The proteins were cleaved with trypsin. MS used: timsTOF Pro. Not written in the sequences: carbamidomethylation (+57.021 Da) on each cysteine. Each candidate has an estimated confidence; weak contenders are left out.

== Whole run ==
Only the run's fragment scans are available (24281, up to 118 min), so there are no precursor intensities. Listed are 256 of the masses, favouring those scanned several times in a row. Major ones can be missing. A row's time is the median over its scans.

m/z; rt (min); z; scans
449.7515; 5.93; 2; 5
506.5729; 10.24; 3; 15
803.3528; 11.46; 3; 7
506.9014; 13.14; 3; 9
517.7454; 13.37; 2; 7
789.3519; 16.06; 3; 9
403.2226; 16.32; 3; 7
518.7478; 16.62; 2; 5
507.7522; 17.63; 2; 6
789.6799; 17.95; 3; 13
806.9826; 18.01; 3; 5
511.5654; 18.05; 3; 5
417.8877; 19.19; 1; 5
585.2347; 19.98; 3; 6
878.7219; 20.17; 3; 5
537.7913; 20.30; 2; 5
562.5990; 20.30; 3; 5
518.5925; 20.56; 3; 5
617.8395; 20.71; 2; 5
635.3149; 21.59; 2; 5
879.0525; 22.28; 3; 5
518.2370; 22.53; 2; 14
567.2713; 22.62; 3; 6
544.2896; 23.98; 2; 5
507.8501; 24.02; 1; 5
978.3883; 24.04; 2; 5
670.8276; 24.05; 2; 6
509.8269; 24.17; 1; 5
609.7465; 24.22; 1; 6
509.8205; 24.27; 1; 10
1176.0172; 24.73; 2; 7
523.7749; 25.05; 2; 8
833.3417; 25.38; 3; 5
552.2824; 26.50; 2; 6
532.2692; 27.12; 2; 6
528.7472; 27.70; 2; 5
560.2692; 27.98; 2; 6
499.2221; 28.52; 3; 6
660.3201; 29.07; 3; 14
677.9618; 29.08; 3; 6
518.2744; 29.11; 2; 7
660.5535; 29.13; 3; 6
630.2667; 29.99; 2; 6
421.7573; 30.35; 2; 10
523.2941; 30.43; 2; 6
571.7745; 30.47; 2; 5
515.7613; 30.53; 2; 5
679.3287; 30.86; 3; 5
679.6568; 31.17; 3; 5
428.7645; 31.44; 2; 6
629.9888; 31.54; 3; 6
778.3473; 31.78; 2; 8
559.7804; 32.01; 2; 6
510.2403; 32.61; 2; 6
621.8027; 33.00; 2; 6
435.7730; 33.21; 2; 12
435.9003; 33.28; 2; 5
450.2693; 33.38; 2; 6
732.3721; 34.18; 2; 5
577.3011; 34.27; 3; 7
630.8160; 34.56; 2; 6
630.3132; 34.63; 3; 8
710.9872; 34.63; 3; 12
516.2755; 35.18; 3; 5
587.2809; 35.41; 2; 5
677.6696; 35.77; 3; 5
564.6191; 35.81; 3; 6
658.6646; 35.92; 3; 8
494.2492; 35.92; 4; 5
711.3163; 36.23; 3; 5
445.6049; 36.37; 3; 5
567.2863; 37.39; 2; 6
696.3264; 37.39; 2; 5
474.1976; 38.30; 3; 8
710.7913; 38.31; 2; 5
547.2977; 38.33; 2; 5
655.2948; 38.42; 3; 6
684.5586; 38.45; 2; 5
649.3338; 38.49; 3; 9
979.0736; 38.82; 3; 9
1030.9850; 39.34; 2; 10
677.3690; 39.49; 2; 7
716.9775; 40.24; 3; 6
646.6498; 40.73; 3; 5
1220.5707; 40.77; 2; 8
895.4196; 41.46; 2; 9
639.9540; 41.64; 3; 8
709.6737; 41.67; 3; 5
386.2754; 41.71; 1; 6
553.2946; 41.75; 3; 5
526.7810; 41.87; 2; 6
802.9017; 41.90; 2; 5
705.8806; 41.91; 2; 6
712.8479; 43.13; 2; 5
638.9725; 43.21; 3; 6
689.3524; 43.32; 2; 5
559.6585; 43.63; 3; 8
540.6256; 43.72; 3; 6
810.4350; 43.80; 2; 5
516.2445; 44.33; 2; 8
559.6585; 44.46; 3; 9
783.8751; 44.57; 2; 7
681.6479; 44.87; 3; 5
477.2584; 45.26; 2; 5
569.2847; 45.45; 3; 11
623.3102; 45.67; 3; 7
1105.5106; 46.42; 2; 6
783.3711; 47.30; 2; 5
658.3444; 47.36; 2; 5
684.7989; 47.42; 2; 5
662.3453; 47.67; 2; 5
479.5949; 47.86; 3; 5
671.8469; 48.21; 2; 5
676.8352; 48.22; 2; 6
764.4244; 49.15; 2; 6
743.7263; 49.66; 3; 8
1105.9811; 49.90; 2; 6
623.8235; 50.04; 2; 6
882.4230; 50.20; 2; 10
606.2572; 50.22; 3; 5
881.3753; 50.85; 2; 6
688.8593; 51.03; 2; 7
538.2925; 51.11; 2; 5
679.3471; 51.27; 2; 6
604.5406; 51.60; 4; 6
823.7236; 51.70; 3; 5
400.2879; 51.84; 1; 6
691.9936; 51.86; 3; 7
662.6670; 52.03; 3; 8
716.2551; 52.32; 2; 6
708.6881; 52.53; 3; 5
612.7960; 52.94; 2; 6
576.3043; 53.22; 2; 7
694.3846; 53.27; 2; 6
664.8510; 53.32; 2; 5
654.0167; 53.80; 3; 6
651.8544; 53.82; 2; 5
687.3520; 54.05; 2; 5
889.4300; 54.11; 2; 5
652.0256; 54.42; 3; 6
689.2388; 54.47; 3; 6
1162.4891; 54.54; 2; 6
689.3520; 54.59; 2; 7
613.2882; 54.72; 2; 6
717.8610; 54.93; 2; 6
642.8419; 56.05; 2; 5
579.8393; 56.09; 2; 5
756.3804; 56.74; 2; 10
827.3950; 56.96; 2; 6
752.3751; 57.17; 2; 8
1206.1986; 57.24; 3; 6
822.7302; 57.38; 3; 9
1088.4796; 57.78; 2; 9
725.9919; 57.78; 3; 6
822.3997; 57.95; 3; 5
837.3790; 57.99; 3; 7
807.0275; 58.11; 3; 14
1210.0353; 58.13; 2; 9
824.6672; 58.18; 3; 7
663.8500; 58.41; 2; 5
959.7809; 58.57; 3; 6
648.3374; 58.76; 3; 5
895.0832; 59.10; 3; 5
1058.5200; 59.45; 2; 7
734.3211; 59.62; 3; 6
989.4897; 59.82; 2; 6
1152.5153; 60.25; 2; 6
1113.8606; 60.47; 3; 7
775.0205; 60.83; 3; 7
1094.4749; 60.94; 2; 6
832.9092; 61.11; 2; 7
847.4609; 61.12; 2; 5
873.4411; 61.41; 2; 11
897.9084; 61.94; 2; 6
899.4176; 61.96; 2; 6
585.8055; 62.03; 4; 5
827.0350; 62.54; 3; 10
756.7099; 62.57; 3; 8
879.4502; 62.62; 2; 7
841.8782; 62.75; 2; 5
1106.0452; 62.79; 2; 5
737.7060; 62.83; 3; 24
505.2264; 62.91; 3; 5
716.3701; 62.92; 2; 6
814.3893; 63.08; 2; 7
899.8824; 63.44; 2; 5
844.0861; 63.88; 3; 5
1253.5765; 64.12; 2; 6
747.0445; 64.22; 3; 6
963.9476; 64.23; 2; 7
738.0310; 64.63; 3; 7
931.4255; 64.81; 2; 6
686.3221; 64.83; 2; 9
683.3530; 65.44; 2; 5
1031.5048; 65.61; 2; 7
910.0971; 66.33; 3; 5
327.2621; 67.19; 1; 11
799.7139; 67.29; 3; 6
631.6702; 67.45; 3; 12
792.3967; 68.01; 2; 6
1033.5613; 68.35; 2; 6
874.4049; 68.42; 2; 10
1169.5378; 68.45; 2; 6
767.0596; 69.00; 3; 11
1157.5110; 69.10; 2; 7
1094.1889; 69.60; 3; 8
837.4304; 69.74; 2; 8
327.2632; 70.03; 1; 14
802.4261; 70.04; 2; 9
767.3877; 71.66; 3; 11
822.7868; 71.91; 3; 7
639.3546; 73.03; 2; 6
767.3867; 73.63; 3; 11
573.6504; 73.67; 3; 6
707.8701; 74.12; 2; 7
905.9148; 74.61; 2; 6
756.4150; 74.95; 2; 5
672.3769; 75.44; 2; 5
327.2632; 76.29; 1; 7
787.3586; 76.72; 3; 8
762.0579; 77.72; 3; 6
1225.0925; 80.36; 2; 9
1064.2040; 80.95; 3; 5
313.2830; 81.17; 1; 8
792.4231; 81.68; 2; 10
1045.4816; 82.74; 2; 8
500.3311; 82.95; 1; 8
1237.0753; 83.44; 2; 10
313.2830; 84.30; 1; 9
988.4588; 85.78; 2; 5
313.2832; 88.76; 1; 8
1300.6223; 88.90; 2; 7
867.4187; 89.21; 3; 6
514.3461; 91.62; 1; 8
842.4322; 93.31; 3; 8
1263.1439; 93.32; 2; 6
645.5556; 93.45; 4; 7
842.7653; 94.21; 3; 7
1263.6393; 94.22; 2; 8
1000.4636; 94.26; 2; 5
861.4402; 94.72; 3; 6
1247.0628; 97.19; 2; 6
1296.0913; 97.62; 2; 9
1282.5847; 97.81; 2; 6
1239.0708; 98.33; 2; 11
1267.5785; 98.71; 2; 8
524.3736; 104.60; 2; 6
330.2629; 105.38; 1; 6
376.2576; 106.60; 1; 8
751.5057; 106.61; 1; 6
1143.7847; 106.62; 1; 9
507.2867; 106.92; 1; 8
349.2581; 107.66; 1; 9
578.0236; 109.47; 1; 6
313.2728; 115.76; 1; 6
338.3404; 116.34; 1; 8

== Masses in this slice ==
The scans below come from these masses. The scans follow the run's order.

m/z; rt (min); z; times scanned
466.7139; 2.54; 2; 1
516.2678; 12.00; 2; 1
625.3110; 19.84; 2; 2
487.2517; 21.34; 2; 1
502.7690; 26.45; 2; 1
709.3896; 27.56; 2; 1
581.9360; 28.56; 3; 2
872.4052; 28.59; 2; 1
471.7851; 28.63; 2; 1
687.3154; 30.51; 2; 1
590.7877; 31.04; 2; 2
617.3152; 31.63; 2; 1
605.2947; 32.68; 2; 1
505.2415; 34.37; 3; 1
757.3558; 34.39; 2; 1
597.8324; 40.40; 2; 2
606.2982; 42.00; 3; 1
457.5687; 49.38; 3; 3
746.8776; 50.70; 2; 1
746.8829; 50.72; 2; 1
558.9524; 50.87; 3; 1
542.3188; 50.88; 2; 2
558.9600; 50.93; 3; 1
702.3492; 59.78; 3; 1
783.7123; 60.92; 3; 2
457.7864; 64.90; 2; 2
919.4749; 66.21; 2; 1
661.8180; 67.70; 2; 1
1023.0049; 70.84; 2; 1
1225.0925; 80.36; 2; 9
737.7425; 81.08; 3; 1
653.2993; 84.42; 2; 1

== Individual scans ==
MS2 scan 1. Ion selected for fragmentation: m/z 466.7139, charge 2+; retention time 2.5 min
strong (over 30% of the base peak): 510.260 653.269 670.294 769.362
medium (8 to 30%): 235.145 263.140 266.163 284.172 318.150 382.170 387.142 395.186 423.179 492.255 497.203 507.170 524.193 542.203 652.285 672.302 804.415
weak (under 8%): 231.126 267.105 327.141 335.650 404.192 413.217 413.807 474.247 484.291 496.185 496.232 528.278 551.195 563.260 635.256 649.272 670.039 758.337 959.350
Sequence: YVCPEHK
Chance of being right: 99%
Fragment matches: 284.172 y2+, 413.217 y3+, 510.260 y4+, 670.294 y5+, 335.650 y5++, 769.362 y6+, 263.140 b2+, 649.272 b5+, 266.163 y2-H2O+, 492.255 y4-H2O+, 652.285 y5-H2O+, 653.269 y5-NH3+, 327.141 y5-NH3++, 235.145 a2+, 524.193 CPEH internal

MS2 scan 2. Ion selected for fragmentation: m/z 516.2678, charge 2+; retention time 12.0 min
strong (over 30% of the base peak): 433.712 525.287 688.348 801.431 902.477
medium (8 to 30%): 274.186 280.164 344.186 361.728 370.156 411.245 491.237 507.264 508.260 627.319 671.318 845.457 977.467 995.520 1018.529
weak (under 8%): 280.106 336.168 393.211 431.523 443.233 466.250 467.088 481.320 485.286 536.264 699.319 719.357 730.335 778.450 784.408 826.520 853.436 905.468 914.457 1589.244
Sequence: ETLYNHVR
Chance of being right: 99%
Fragment matches: 274.186 y2+, 411.245 y3+, 525.287 y4+, 688.348 y5+, 801.431 y6+, 902.477 y7+, 508.260 y4-NH3+, 671.318 y5-NH3+, 336.168 y5-NH3++, 784.408 y6-NH3+, 443.233 y7-NH3++, 507.264 prec-H2O++

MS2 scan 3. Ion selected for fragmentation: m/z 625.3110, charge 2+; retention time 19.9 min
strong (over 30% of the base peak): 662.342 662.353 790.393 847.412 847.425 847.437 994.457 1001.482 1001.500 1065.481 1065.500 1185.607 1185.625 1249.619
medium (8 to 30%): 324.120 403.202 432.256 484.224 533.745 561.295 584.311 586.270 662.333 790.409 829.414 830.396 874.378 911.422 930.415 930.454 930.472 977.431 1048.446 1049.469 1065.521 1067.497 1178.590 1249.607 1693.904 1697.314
Sequence: AIAM(+15.99)GQTEGLSR
Chance of being right: 99%
Fragment matches: 432.256 y4+, 561.295 y5+, 662.342 y6+, 790.409 y7+, 847.425 y8+, 994.457 y9+, 1065.500 y10+, 1178.590 y11+, 403.202 b4+, 829.414 y8-H2O+, 830.396 y8-NH3+, 977.431 y9-NH3+, 1001.500 y10-CH4SO+, 1249.619 prec+

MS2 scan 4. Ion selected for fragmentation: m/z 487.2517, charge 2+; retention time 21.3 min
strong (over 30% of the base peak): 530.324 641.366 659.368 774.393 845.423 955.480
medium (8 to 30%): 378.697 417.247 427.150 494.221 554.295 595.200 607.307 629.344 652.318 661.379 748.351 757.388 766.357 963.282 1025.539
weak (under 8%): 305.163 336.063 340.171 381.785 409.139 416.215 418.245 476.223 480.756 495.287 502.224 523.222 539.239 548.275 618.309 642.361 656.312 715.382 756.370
Sequence: QADELIER
Chance of being right: 99%
Fragment matches: 417.247 y3+, 530.324 y4+, 659.368 y5+, 774.393 y6+, 845.423 y7+, 641.366 y5-H2O+, 756.370 y6-H2O+, 378.697 y6-H2O++, 427.150 b4-NH3+, 539.239 b5-H2O+, 652.318 b6-H2O+

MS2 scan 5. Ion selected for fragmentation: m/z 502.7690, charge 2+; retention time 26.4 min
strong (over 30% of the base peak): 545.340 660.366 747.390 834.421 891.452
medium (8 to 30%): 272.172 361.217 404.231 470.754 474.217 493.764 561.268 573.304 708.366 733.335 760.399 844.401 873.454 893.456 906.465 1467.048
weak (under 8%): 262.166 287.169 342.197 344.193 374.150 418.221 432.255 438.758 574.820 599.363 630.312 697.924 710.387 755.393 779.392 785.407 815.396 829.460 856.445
Sequence: LGSSDLAVSR
Chance of being right: 99%
Fragment matches: 361.217 y3+, 432.255 y4+, 545.340 y5+, 660.366 y6+, 747.390 y7+, 834.421 y8+, 891.452 y9+, 344.193 y3-NH3+, 493.764 prec-H2O++

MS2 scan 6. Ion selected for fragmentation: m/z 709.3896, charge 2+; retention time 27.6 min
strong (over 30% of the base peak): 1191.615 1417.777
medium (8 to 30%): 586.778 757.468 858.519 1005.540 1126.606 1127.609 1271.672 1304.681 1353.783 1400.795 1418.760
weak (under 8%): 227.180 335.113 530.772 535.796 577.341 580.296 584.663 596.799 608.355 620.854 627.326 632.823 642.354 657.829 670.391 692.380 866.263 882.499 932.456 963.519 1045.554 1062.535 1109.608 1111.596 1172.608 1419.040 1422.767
Sequence: LIGEM(+15.99)TGGRIQVK
Chance of being right: 99%
Fragment matches: 757.468 y7+, 858.519 y8+, 1005.540 y9+, 1191.615 y11+, 1304.681 y12+, 1172.608 b11+, 1271.672 b12+, 1127.609 y11-CH4SO+, 627.326 b12-H2O++, 1417.777 prec+

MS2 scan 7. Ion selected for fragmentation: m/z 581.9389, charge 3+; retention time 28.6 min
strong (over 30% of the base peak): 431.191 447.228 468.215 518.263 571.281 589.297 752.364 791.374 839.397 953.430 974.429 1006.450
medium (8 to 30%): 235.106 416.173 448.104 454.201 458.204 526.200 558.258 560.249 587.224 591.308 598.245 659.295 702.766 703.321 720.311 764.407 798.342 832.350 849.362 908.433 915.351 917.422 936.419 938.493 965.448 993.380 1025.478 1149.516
Sequence: SFAGSQAAANSYAASNAR
Chance of being right: 90%
Fragment matches: 447.228 y4+, 518.263 y5+, 589.297 y6+, 752.364 y7+, 839.397 y8+, 953.430 y9+, 235.106 b2+, 791.374 b9+, 571.281 y6-H2O+, 936.419 y9-NH3+, 468.215 y9-H2O++, 1006.450 y10-H2O+, 1149.516 y12-NH3+, 560.249 b6-H2O+, 974.429 b11-H2O+

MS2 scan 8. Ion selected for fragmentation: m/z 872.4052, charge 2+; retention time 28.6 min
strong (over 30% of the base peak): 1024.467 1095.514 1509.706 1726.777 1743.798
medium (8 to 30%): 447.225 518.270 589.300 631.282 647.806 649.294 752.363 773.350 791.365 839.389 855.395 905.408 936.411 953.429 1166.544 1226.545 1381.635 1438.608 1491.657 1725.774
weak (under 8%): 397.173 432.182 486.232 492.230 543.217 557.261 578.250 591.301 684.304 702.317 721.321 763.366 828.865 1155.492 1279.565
The same neutral mass as scan 7, in a different charge state and at about the same time. The peaks in common include scan 7's b9+, y4+, y5+, y6+, y7+, y8+ and y9+.
Sequence: SFAGSQAAANSYAASNAR
Chance of being right: 99%
Fragment matches: 447.225 y4+, 518.270 y5+, 589.300 y6+, 752.363 y7+, 839.389 y8+, 953.429 y9+, 1024.467 y10+, 1095.514 y11+, 1166.544 y12+, 647.806 y13++, 1381.635 y14+, 1509.706 y16+, 578.250 b6+, 649.294 b7+, 791.365 b9+, 905.408 b10+, 1155.492 b12+, 1226.545 b13+, 936.411 y9-NH3+, 1491.657 y16-H2O+, 432.182 b5-H2O+, 631.282 b7-H2O+, 702.317 b8-H2O+, 773.350 b9-H2O+, 1279.565 b14-H2O+, 763.366 a9+, 1743.798 prec+

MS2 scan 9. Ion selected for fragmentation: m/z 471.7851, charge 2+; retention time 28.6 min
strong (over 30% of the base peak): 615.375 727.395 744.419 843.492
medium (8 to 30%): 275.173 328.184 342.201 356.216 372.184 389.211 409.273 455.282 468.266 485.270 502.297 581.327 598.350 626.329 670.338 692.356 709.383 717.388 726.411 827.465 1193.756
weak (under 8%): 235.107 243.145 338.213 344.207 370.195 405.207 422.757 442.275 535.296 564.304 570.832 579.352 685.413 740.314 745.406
Sequence: VVELLNKQ
Chance of being right: 99%
Fragment matches: 275.173 y2+, 389.211 y3+, 502.297 y4+, 615.375 y5+, 744.419 y6+, 843.492 y7+, 328.184 b3+, 372.184 y3-NH3+, 485.270 y4-NH3+, 598.350 y5-NH3+, 726.411 y6-H2O+, 727.395 y6-NH3+, 243.145 NK internal, 342.201 VEL internal, 356.216 ELL internal, 455.282 VELL internal

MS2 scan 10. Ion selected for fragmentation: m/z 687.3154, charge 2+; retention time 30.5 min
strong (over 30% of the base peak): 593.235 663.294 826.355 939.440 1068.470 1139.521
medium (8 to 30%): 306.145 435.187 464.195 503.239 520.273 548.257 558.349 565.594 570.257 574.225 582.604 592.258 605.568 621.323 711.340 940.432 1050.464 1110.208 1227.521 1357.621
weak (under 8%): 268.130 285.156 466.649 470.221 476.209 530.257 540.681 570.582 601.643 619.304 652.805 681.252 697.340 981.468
Sequence: AYAELYAQDDSK
Chance of being right: 99%
Fragment matches: 464.195 y4+, 592.258 y5+, 663.294 y6+, 826.355 y7+, 939.440 y8+, 470.221 y8++, 1068.470 y9+, 1139.521 y10+, 570.257 y10++, 306.145 b3+, 435.187 b4+, 711.340 b6+, 1227.521 b11+, 1050.464 y9-H2O+, 530.257 b5-H2O+

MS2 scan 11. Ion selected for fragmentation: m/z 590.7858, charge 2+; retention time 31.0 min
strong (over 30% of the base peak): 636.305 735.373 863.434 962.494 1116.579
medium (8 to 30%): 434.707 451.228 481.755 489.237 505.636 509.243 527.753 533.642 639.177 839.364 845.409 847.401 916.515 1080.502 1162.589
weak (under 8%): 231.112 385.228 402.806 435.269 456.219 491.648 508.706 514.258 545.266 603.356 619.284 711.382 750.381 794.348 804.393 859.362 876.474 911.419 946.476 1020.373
Sequence: AM(+15.99)VQVGQFER
Chance of being right: 99%
Fragment matches: 451.228 y3+, 636.305 y5+, 735.373 y6+, 863.434 y7+, 962.494 y8+, 481.755 y8++, 545.266 b5+, 619.284 y5-NH3+, 845.409 y7-H2O+

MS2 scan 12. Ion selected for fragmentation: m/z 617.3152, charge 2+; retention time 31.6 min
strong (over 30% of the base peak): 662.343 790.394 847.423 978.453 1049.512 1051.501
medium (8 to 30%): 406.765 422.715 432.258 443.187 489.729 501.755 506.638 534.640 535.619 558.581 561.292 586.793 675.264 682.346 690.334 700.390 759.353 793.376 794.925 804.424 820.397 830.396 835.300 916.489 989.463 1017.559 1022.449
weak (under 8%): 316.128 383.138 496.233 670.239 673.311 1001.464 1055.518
Compared with scan 3, this peptide measures about 15.99 Da lighter. The peaks in common include scan 3's y4+, y5+, y6+, y7+ and y8+. Moved by the same mass: scan 3's y9+ to 978.453, y10+ to 1049.512.
Sequence: AIAMGQTEGLSR
Chance of being right: 99%
Fragment matches: 432.258 y4+, 561.292 y5+, 662.343 y6+, 790.394 y7+, 847.423 y8+, 978.453 y9+, 489.729 y9++, 1049.512 y10+, 830.396 y8-NH3+

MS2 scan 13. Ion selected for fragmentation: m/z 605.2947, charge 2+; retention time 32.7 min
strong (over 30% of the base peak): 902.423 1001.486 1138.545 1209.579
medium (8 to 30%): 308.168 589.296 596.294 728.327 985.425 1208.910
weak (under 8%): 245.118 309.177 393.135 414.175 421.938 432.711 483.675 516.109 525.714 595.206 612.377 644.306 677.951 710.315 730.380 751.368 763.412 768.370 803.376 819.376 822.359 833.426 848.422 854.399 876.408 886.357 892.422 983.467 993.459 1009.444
Sequence: AHVGDFTFTSK
Chance of being right: 99%
Fragment matches: 730.380 y6+, 902.423 y8+, 1001.486 y9+, 1138.545 y10+, 308.168 b3+, 728.327 b7+, 983.467 y9-H2O+, 710.315 b7-H2O+, 596.294 prec-H2O++, 1209.579 prec+

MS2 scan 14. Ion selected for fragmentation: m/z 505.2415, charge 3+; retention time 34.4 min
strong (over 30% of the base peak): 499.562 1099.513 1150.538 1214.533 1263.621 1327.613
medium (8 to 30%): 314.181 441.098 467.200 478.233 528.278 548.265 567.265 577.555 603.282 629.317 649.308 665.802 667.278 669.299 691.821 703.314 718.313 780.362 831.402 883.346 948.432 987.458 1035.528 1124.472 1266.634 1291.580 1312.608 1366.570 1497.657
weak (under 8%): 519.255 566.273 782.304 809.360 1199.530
Sequence: WIDM(+15.99)RFTDTQGK
Chance of being right: 90%
Fragment matches: 548.265 y5+, 649.308 y6+, 1099.513 y9+, 1214.533 y10+, 1327.613 y11+, 314.181 y3-H2O+, 1150.538 y10-CH4SO+, 1263.621 y11-CH4SO+, 948.432 b7-H2O+, 499.562 prec-NH3+++

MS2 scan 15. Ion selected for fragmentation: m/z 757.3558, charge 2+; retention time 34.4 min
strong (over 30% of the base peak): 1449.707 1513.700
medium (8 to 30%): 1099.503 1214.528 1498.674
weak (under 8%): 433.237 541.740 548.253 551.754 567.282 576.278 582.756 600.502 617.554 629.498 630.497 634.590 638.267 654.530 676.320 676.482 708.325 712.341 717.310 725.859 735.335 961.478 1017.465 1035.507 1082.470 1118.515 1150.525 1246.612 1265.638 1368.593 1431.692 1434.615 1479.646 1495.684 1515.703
Sequence: WIDM(+15.99)RFTDTQGK
Chance of being right: 90%
Fragment matches: 433.237 y4+, 1099.503 y9+, 1214.528 y10+, 541.740 y9-NH3++, 582.756 b9-H2O++

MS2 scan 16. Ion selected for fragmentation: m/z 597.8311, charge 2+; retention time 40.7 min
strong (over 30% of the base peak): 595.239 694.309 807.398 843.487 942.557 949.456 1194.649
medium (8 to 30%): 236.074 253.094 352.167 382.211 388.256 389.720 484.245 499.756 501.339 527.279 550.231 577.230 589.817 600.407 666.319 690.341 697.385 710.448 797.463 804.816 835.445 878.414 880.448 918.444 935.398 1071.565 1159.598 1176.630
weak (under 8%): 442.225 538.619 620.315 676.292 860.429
Sequence: DHVDQVLAAVK
Chance of being right: 99%
Fragment matches: 388.256 y4+, 501.339 y5+, 600.407 y6+, 843.487 y8+, 942.557 y9+, 253.094 b2+, 352.167 b3+, 595.239 b5+, 694.309 b6+, 807.398 b7+, 949.456 b9+, 577.230 b5-H2O+, 676.292 b6-H2O+, 860.429 b8-H2O+, 666.319 a6+, 1194.649 prec+

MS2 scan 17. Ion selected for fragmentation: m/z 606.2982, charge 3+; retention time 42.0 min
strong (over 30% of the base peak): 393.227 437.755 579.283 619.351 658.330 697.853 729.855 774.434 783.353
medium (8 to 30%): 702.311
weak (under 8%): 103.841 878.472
Sequence: SGTLPTHQIVGM(+15.99)GEAFR
Chance of being right: 90%
Fragment matches: 393.227 y3+, 579.283 y5+, 783.353 y7+, 729.855 y13++

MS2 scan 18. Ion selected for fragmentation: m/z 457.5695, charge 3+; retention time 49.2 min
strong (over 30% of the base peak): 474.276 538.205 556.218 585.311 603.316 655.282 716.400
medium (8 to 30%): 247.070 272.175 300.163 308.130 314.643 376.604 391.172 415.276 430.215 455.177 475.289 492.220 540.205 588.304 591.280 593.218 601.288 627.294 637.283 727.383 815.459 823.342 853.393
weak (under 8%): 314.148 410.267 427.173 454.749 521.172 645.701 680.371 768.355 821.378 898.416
Sequence: EHAAM(+15.99)VIEWIR
Chance of being right: 90%
Fragment matches: 474.276 y3+, 603.316 y4+, 716.400 y5+, 815.459 y6+, 556.218 b5+, 655.282 b6+, 768.355 b7+, 585.311 y4-H2O+, 391.172 b4-H2O+, 538.205 b5-H2O+, 591.280 b6-CH4SO+, 427.173 HAAM(+15.99) internal

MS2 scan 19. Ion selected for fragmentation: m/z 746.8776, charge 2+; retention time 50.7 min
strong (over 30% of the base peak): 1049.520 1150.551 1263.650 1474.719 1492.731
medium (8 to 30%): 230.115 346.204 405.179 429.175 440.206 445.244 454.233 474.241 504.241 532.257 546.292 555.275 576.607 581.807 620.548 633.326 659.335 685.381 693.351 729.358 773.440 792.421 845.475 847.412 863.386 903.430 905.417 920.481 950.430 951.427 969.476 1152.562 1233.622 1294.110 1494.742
Sequence: TQLTEQVFEAAQK
Chance of being right: 99%
Fragment matches: 346.204 y3+, 546.292 y5+, 693.351 y6+, 792.421 y7+, 920.481 y8+, 1049.520 y9+, 1150.551 y10+, 1263.650 y11+, 230.115 b2+, 555.275 b5-H2O+, 504.241 EQVF internal

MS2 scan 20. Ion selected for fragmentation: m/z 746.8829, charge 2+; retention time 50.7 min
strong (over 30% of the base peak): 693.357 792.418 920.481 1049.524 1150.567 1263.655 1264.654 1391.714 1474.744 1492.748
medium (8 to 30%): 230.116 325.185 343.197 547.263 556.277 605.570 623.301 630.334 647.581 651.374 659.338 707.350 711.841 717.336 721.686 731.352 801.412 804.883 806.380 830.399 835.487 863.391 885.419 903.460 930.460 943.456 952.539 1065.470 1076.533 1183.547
The same precursor as scan 19 and at about the same time. The peaks in common include that scan's b2+, y6+, y7+, y8+, y9+, y10+ and y11+.
Sequence: TQLTEQVFEAAQK
Chance of being right: 99%
Fragment matches: 693.357 y6+, 792.418 y7+, 920.481 y8+, 1049.524 y9+, 1150.567 y10+, 1263.655 y11+, 1391.714 y12+, 230.116 b2+, 343.197 b3+, 1076.533 b9+, 903.460 y8-NH3+, 325.185 b3-H2O+, 930.460 b8-NH3+

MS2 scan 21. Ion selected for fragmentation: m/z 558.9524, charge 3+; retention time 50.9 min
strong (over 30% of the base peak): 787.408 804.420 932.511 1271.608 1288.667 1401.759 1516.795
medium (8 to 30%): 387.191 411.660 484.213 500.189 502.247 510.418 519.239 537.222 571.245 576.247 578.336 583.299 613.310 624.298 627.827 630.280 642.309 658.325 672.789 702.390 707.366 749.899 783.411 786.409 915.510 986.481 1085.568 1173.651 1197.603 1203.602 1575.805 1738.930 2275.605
Sequence: TGDLDQIKPAFGEVGK
Chance of being right: 99%
Fragment matches: 707.366 y7+, 804.420 y8+, 932.511 y9+, 1173.651 y11+, 1288.667 y12+, 1401.759 y13+, 1516.795 y14+, 787.408 y15++, 786.409 y8-H2O+, 749.899 y14-H2O++, 613.310 b12-H2O++

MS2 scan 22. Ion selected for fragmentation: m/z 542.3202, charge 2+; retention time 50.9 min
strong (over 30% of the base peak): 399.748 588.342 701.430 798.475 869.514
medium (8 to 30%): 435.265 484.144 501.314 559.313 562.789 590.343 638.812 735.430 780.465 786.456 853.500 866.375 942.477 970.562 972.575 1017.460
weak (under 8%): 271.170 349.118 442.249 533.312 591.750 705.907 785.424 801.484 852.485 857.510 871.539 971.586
Sequence: ITAPISGIVGR
Chance of being right: 90%
Fragment matches: 501.314 y5+, 588.342 y6+, 701.430 y7+, 798.475 y8+, 399.748 y8++, 869.514 y9+, 435.265 y9++, 970.562 y10+, 780.465 y8-H2O+, 852.485 y9-NH3+, 735.430 b8-H2O+

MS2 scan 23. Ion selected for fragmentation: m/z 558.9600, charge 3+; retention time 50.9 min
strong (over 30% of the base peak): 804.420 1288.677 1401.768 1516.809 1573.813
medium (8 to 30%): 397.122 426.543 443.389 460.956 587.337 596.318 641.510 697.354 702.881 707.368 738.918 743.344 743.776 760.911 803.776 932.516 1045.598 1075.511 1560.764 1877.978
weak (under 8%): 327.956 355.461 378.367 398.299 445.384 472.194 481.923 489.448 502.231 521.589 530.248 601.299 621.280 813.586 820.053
Same precursor as scan 21 and at about the same time. The peaks in common include scan 21's y7+, y8+, y9+, y12+ and y13+.
Sequence: TGDLDQIKPAFGEVGK
Chance of being right: 99%
Fragment matches: 707.368 y7+, 804.420 y8+, 932.516 y9+, 1045.598 y10+, 587.337 y11++, 1288.677 y12+, 1401.768 y13+, 1573.813 y15+, 601.299 PAFGEV internal

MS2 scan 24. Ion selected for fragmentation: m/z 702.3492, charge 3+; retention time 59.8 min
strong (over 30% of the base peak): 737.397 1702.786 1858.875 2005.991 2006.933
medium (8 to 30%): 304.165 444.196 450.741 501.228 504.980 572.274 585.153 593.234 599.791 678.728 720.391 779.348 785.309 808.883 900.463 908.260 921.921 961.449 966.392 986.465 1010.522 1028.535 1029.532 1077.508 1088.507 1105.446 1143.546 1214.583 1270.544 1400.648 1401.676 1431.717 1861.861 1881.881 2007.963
Sequence: VFGVSSQWADQYPNTHLR
Chance of being right: 99%
Fragment matches: 737.397 y6+, 900.463 y7+, 450.741 y7++, 1028.535 y8+, 1143.546 y9+, 572.274 y9++, 1214.583 y10+, 1400.648 y11+, 1702.786 y14+, 1858.875 y16+, 2005.991 y17+, 304.165 b3+, 1077.508 b10+, 720.391 y6-NH3+, 1010.522 y8-H2O+

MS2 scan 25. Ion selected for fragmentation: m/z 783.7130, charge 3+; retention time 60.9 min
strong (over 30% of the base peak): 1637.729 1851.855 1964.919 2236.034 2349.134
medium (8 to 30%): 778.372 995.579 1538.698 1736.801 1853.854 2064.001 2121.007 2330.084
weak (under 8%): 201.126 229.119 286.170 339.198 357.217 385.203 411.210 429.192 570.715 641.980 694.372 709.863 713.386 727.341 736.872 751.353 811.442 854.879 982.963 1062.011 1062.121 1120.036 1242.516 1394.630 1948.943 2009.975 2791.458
Sequence: IDGVIDVVSGYTGGHQENPTYK
Chance of being right: 90%
Fragment matches: 751.353 y6+, 1394.630 y12+, 1538.698 y14+, 1637.729 y15+, 1736.801 y16+, 1851.855 y17+, 1964.919 y18+, 982.963 y18++, 2064.001 y19+, 2121.007 y20+, 2236.034 y21+, 229.119 b2+, 385.203 b4+, 811.442 b8+, 694.372 b7-H2O+, 201.126 a2+

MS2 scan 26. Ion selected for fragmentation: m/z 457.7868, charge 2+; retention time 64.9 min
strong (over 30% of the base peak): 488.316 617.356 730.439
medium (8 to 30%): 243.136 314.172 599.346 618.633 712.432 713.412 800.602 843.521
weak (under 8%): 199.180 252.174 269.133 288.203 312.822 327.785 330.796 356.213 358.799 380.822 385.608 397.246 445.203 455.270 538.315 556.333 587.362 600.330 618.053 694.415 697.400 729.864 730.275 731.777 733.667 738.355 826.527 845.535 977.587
Sequence: ALLESLLR
Chance of being right: 99%
Fragment matches: 288.203 y2+, 488.316 y4+, 617.356 y5+, 730.439 y6+, 843.521 y7+, 599.346 y5-H2O+, 600.330 y5-NH3+, 712.432 y6-H2O+, 713.412 y6-NH3+, 356.213 LLE internal

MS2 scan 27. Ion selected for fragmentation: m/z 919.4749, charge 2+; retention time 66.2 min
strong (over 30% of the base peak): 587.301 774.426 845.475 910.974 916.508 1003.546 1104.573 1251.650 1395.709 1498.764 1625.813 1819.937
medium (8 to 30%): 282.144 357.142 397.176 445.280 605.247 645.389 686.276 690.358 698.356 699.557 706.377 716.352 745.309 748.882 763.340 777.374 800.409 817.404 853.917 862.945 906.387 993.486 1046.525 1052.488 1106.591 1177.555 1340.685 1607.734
Sequence: IVETGSFTSAAESLGIQK
Chance of being right: 99%
Fragment matches: 445.280 y4+, 645.389 y6+, 774.426 y7+, 845.475 y8+, 916.508 y9+, 1003.546 y10+, 1104.573 y11+, 1251.650 y12+, 1395.709 y14+, 698.356 y14++, 748.882 y15++, 1625.813 y16+, 862.945 y17++, 587.301 b6+, 993.486 b10+, 853.917 y17-H2O++, 716.352 b7-H2O+, 817.404 b8-H2O+, 1046.525 b11-H2O+, 910.974 prec-NH3++

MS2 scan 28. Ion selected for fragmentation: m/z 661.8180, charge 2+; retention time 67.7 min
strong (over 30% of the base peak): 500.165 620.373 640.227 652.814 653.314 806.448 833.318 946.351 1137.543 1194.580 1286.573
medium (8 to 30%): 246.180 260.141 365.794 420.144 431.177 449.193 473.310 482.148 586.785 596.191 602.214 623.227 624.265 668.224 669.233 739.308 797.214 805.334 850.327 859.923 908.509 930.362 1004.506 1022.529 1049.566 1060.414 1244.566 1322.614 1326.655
Sequence: QGDDTWFNIVK
Chance of being right: 99%
Fragment matches: 246.180 y2+, 473.310 y4+, 620.373 y5+, 806.448 y6+, 1022.529 y8+, 1137.543 y9+, 1194.580 y10+, 850.327 b7+, 1004.506 y8-H2O+, 500.165 b5-NH3+, 833.318 b7-NH3+, 946.351 b8-H2O+, 1060.414 b9-NH3+, 652.814 prec-H2O++, 653.314 prec-NH3++

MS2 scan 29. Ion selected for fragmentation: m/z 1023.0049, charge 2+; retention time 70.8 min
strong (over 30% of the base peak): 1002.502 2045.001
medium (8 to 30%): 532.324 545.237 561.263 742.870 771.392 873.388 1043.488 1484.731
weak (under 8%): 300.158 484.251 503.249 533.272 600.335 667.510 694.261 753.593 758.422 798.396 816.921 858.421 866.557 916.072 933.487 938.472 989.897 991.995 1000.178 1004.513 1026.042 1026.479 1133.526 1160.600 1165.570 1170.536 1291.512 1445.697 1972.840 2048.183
Sequence: AVENFPISGQPM(+15.99)PEPFIR
Chance of being right: 90%
Fragment matches: 532.324 y4+, 758.422 y6+, 1002.502 y8+, 1484.731 y13+, 742.870 y13++, 300.158 b3+, 561.263 b5+, 771.392 b7+, 858.421 b8+, 1043.488 b10+, 1170.536 y10-NH3+, 1026.479 b10-NH3+, 533.272 a5+, 2045.001 prec+

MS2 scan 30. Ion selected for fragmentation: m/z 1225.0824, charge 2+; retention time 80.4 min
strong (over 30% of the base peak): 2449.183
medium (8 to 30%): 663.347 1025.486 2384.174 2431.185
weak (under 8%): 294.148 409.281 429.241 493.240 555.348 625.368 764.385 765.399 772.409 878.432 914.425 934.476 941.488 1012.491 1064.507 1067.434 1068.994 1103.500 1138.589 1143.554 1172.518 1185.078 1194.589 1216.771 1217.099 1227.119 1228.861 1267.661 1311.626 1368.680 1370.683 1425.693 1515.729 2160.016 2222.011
Sequence: LISLQSEYM(+15.99)TELFNTGIAQM(+15.99)K
Chance of being right: 90%
Fragment matches: 294.148 y2+, 493.240 y4+, 663.347 y6+, 764.385 y7+, 878.432 y8+, 1138.589 y10+, 1368.680 y12+, 1515.729 y13+, 555.348 b5+, 934.476 b8+, 1311.626 b11+, 429.241 y4-CH4SO+, 1103.500 y19-NH3++, 409.281 b4-H2O+, 625.368 b6-NH3+, 1064.507 b9-NH3+, 2449.183 prec+

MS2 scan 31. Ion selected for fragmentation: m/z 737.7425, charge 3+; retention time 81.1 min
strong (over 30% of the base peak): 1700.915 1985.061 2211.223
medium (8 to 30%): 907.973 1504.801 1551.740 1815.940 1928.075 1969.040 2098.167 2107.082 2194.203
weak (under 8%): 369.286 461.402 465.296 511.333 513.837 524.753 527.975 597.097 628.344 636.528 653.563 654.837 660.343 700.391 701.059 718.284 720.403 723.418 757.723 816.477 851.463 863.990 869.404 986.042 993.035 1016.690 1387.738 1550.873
Sequence: LIGLNPVVVHGGGPQIGDLLDK
Chance of being right: 60%
Fragment matches: 660.343 y6+, 1504.801 y15+, 1700.915 y17+, 907.973 y18++, 1928.075 y19+, 1985.061 y20+, 993.035 y20++, 2098.167 y21+, 1387.738 y14-H2O+, 2211.223 prec+

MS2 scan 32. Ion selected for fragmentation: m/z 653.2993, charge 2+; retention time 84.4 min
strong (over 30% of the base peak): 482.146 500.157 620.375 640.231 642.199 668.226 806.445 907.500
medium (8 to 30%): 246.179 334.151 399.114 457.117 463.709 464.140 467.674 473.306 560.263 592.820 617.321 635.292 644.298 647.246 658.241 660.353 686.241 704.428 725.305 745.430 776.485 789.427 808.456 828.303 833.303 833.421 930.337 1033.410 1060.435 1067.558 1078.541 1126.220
Compared with scan 28, this peptide measures about 17.04 Da lighter. Shared peaks include scan 28's y2+, y4+, y5+ and y6+. Shifted by that mass: that scan's b7+ to 833.303.
Sequence: (-17.03)-QGDDTWFNIVK
Chance of being right: 99%
Fragment matches: 246.179 y2+, 473.306 y4+, 620.375 y5+, 806.445 y6+, 907.500 y7+, 399.114 b4+, 500.157 b5+, 686.241 b6+, 833.303 b7+, 1060.435 b9+, 789.427 y6-NH3+, 482.146 b5-H2O+, 668.226 b6-H2O+, 930.337 b8-NH3+, 658.241 a6+, 644.298 prec-H2O++, 334.151 WF internal

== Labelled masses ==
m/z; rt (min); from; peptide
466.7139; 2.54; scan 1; YVCPEHK
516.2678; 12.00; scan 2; ETLYNHVR
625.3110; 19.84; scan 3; AIAM(+15.99)GQTEGLSR
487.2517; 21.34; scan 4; QADELIER
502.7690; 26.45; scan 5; LGSSDLAVSR
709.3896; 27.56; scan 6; LIGEM(+15.99)TGGRIQVK
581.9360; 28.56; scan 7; SFAGSQAAANSYAASNAR
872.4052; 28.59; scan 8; SFAGSQAAANSYAASNAR
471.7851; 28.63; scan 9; VVELLNKQ
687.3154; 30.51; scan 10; AYAELYAQDDSK
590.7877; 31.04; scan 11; AM(+15.99)VQVGQFER
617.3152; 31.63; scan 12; AIAMGQTEGLSR
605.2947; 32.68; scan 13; AHVGDFTFTSK
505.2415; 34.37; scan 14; WIDM(+15.99)RFTDTQGK
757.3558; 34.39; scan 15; WIDM(+15.99)RFTDTQGK
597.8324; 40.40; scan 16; DHVDQVLAAVK
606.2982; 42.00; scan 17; SGTLPTHQIVGM(+15.99)GEAFR
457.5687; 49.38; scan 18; EHAAM(+15.99)VIEWIR
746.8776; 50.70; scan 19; TQLTEQVFEAAQK
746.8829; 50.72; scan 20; TQLTEQVFEAAQK
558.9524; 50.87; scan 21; TGDLDQIKPAFGEVGK
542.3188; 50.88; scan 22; ITAPISGIVGR
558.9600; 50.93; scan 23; TGDLDQIKPAFGEVGK
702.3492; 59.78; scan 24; VFGVSSQWADQYPNTHLR
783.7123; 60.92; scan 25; IDGVIDVVSGYTGGHQENPTYK
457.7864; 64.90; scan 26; ALLESLLR
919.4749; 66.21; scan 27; IVETGSFTSAAESLGIQK
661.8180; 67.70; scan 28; QGDDTWFNIVK
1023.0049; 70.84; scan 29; AVENFPISGQPM(+15.99)PEPFIR
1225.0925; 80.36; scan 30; LISLQSEYM(+15.99)TELFNTGIAQM(+15.99)K
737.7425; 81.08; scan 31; LIGLNPVVVHGGGPQIGDLLDK (uncertain)
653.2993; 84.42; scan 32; (-17.03)-QGDDTWFNIVK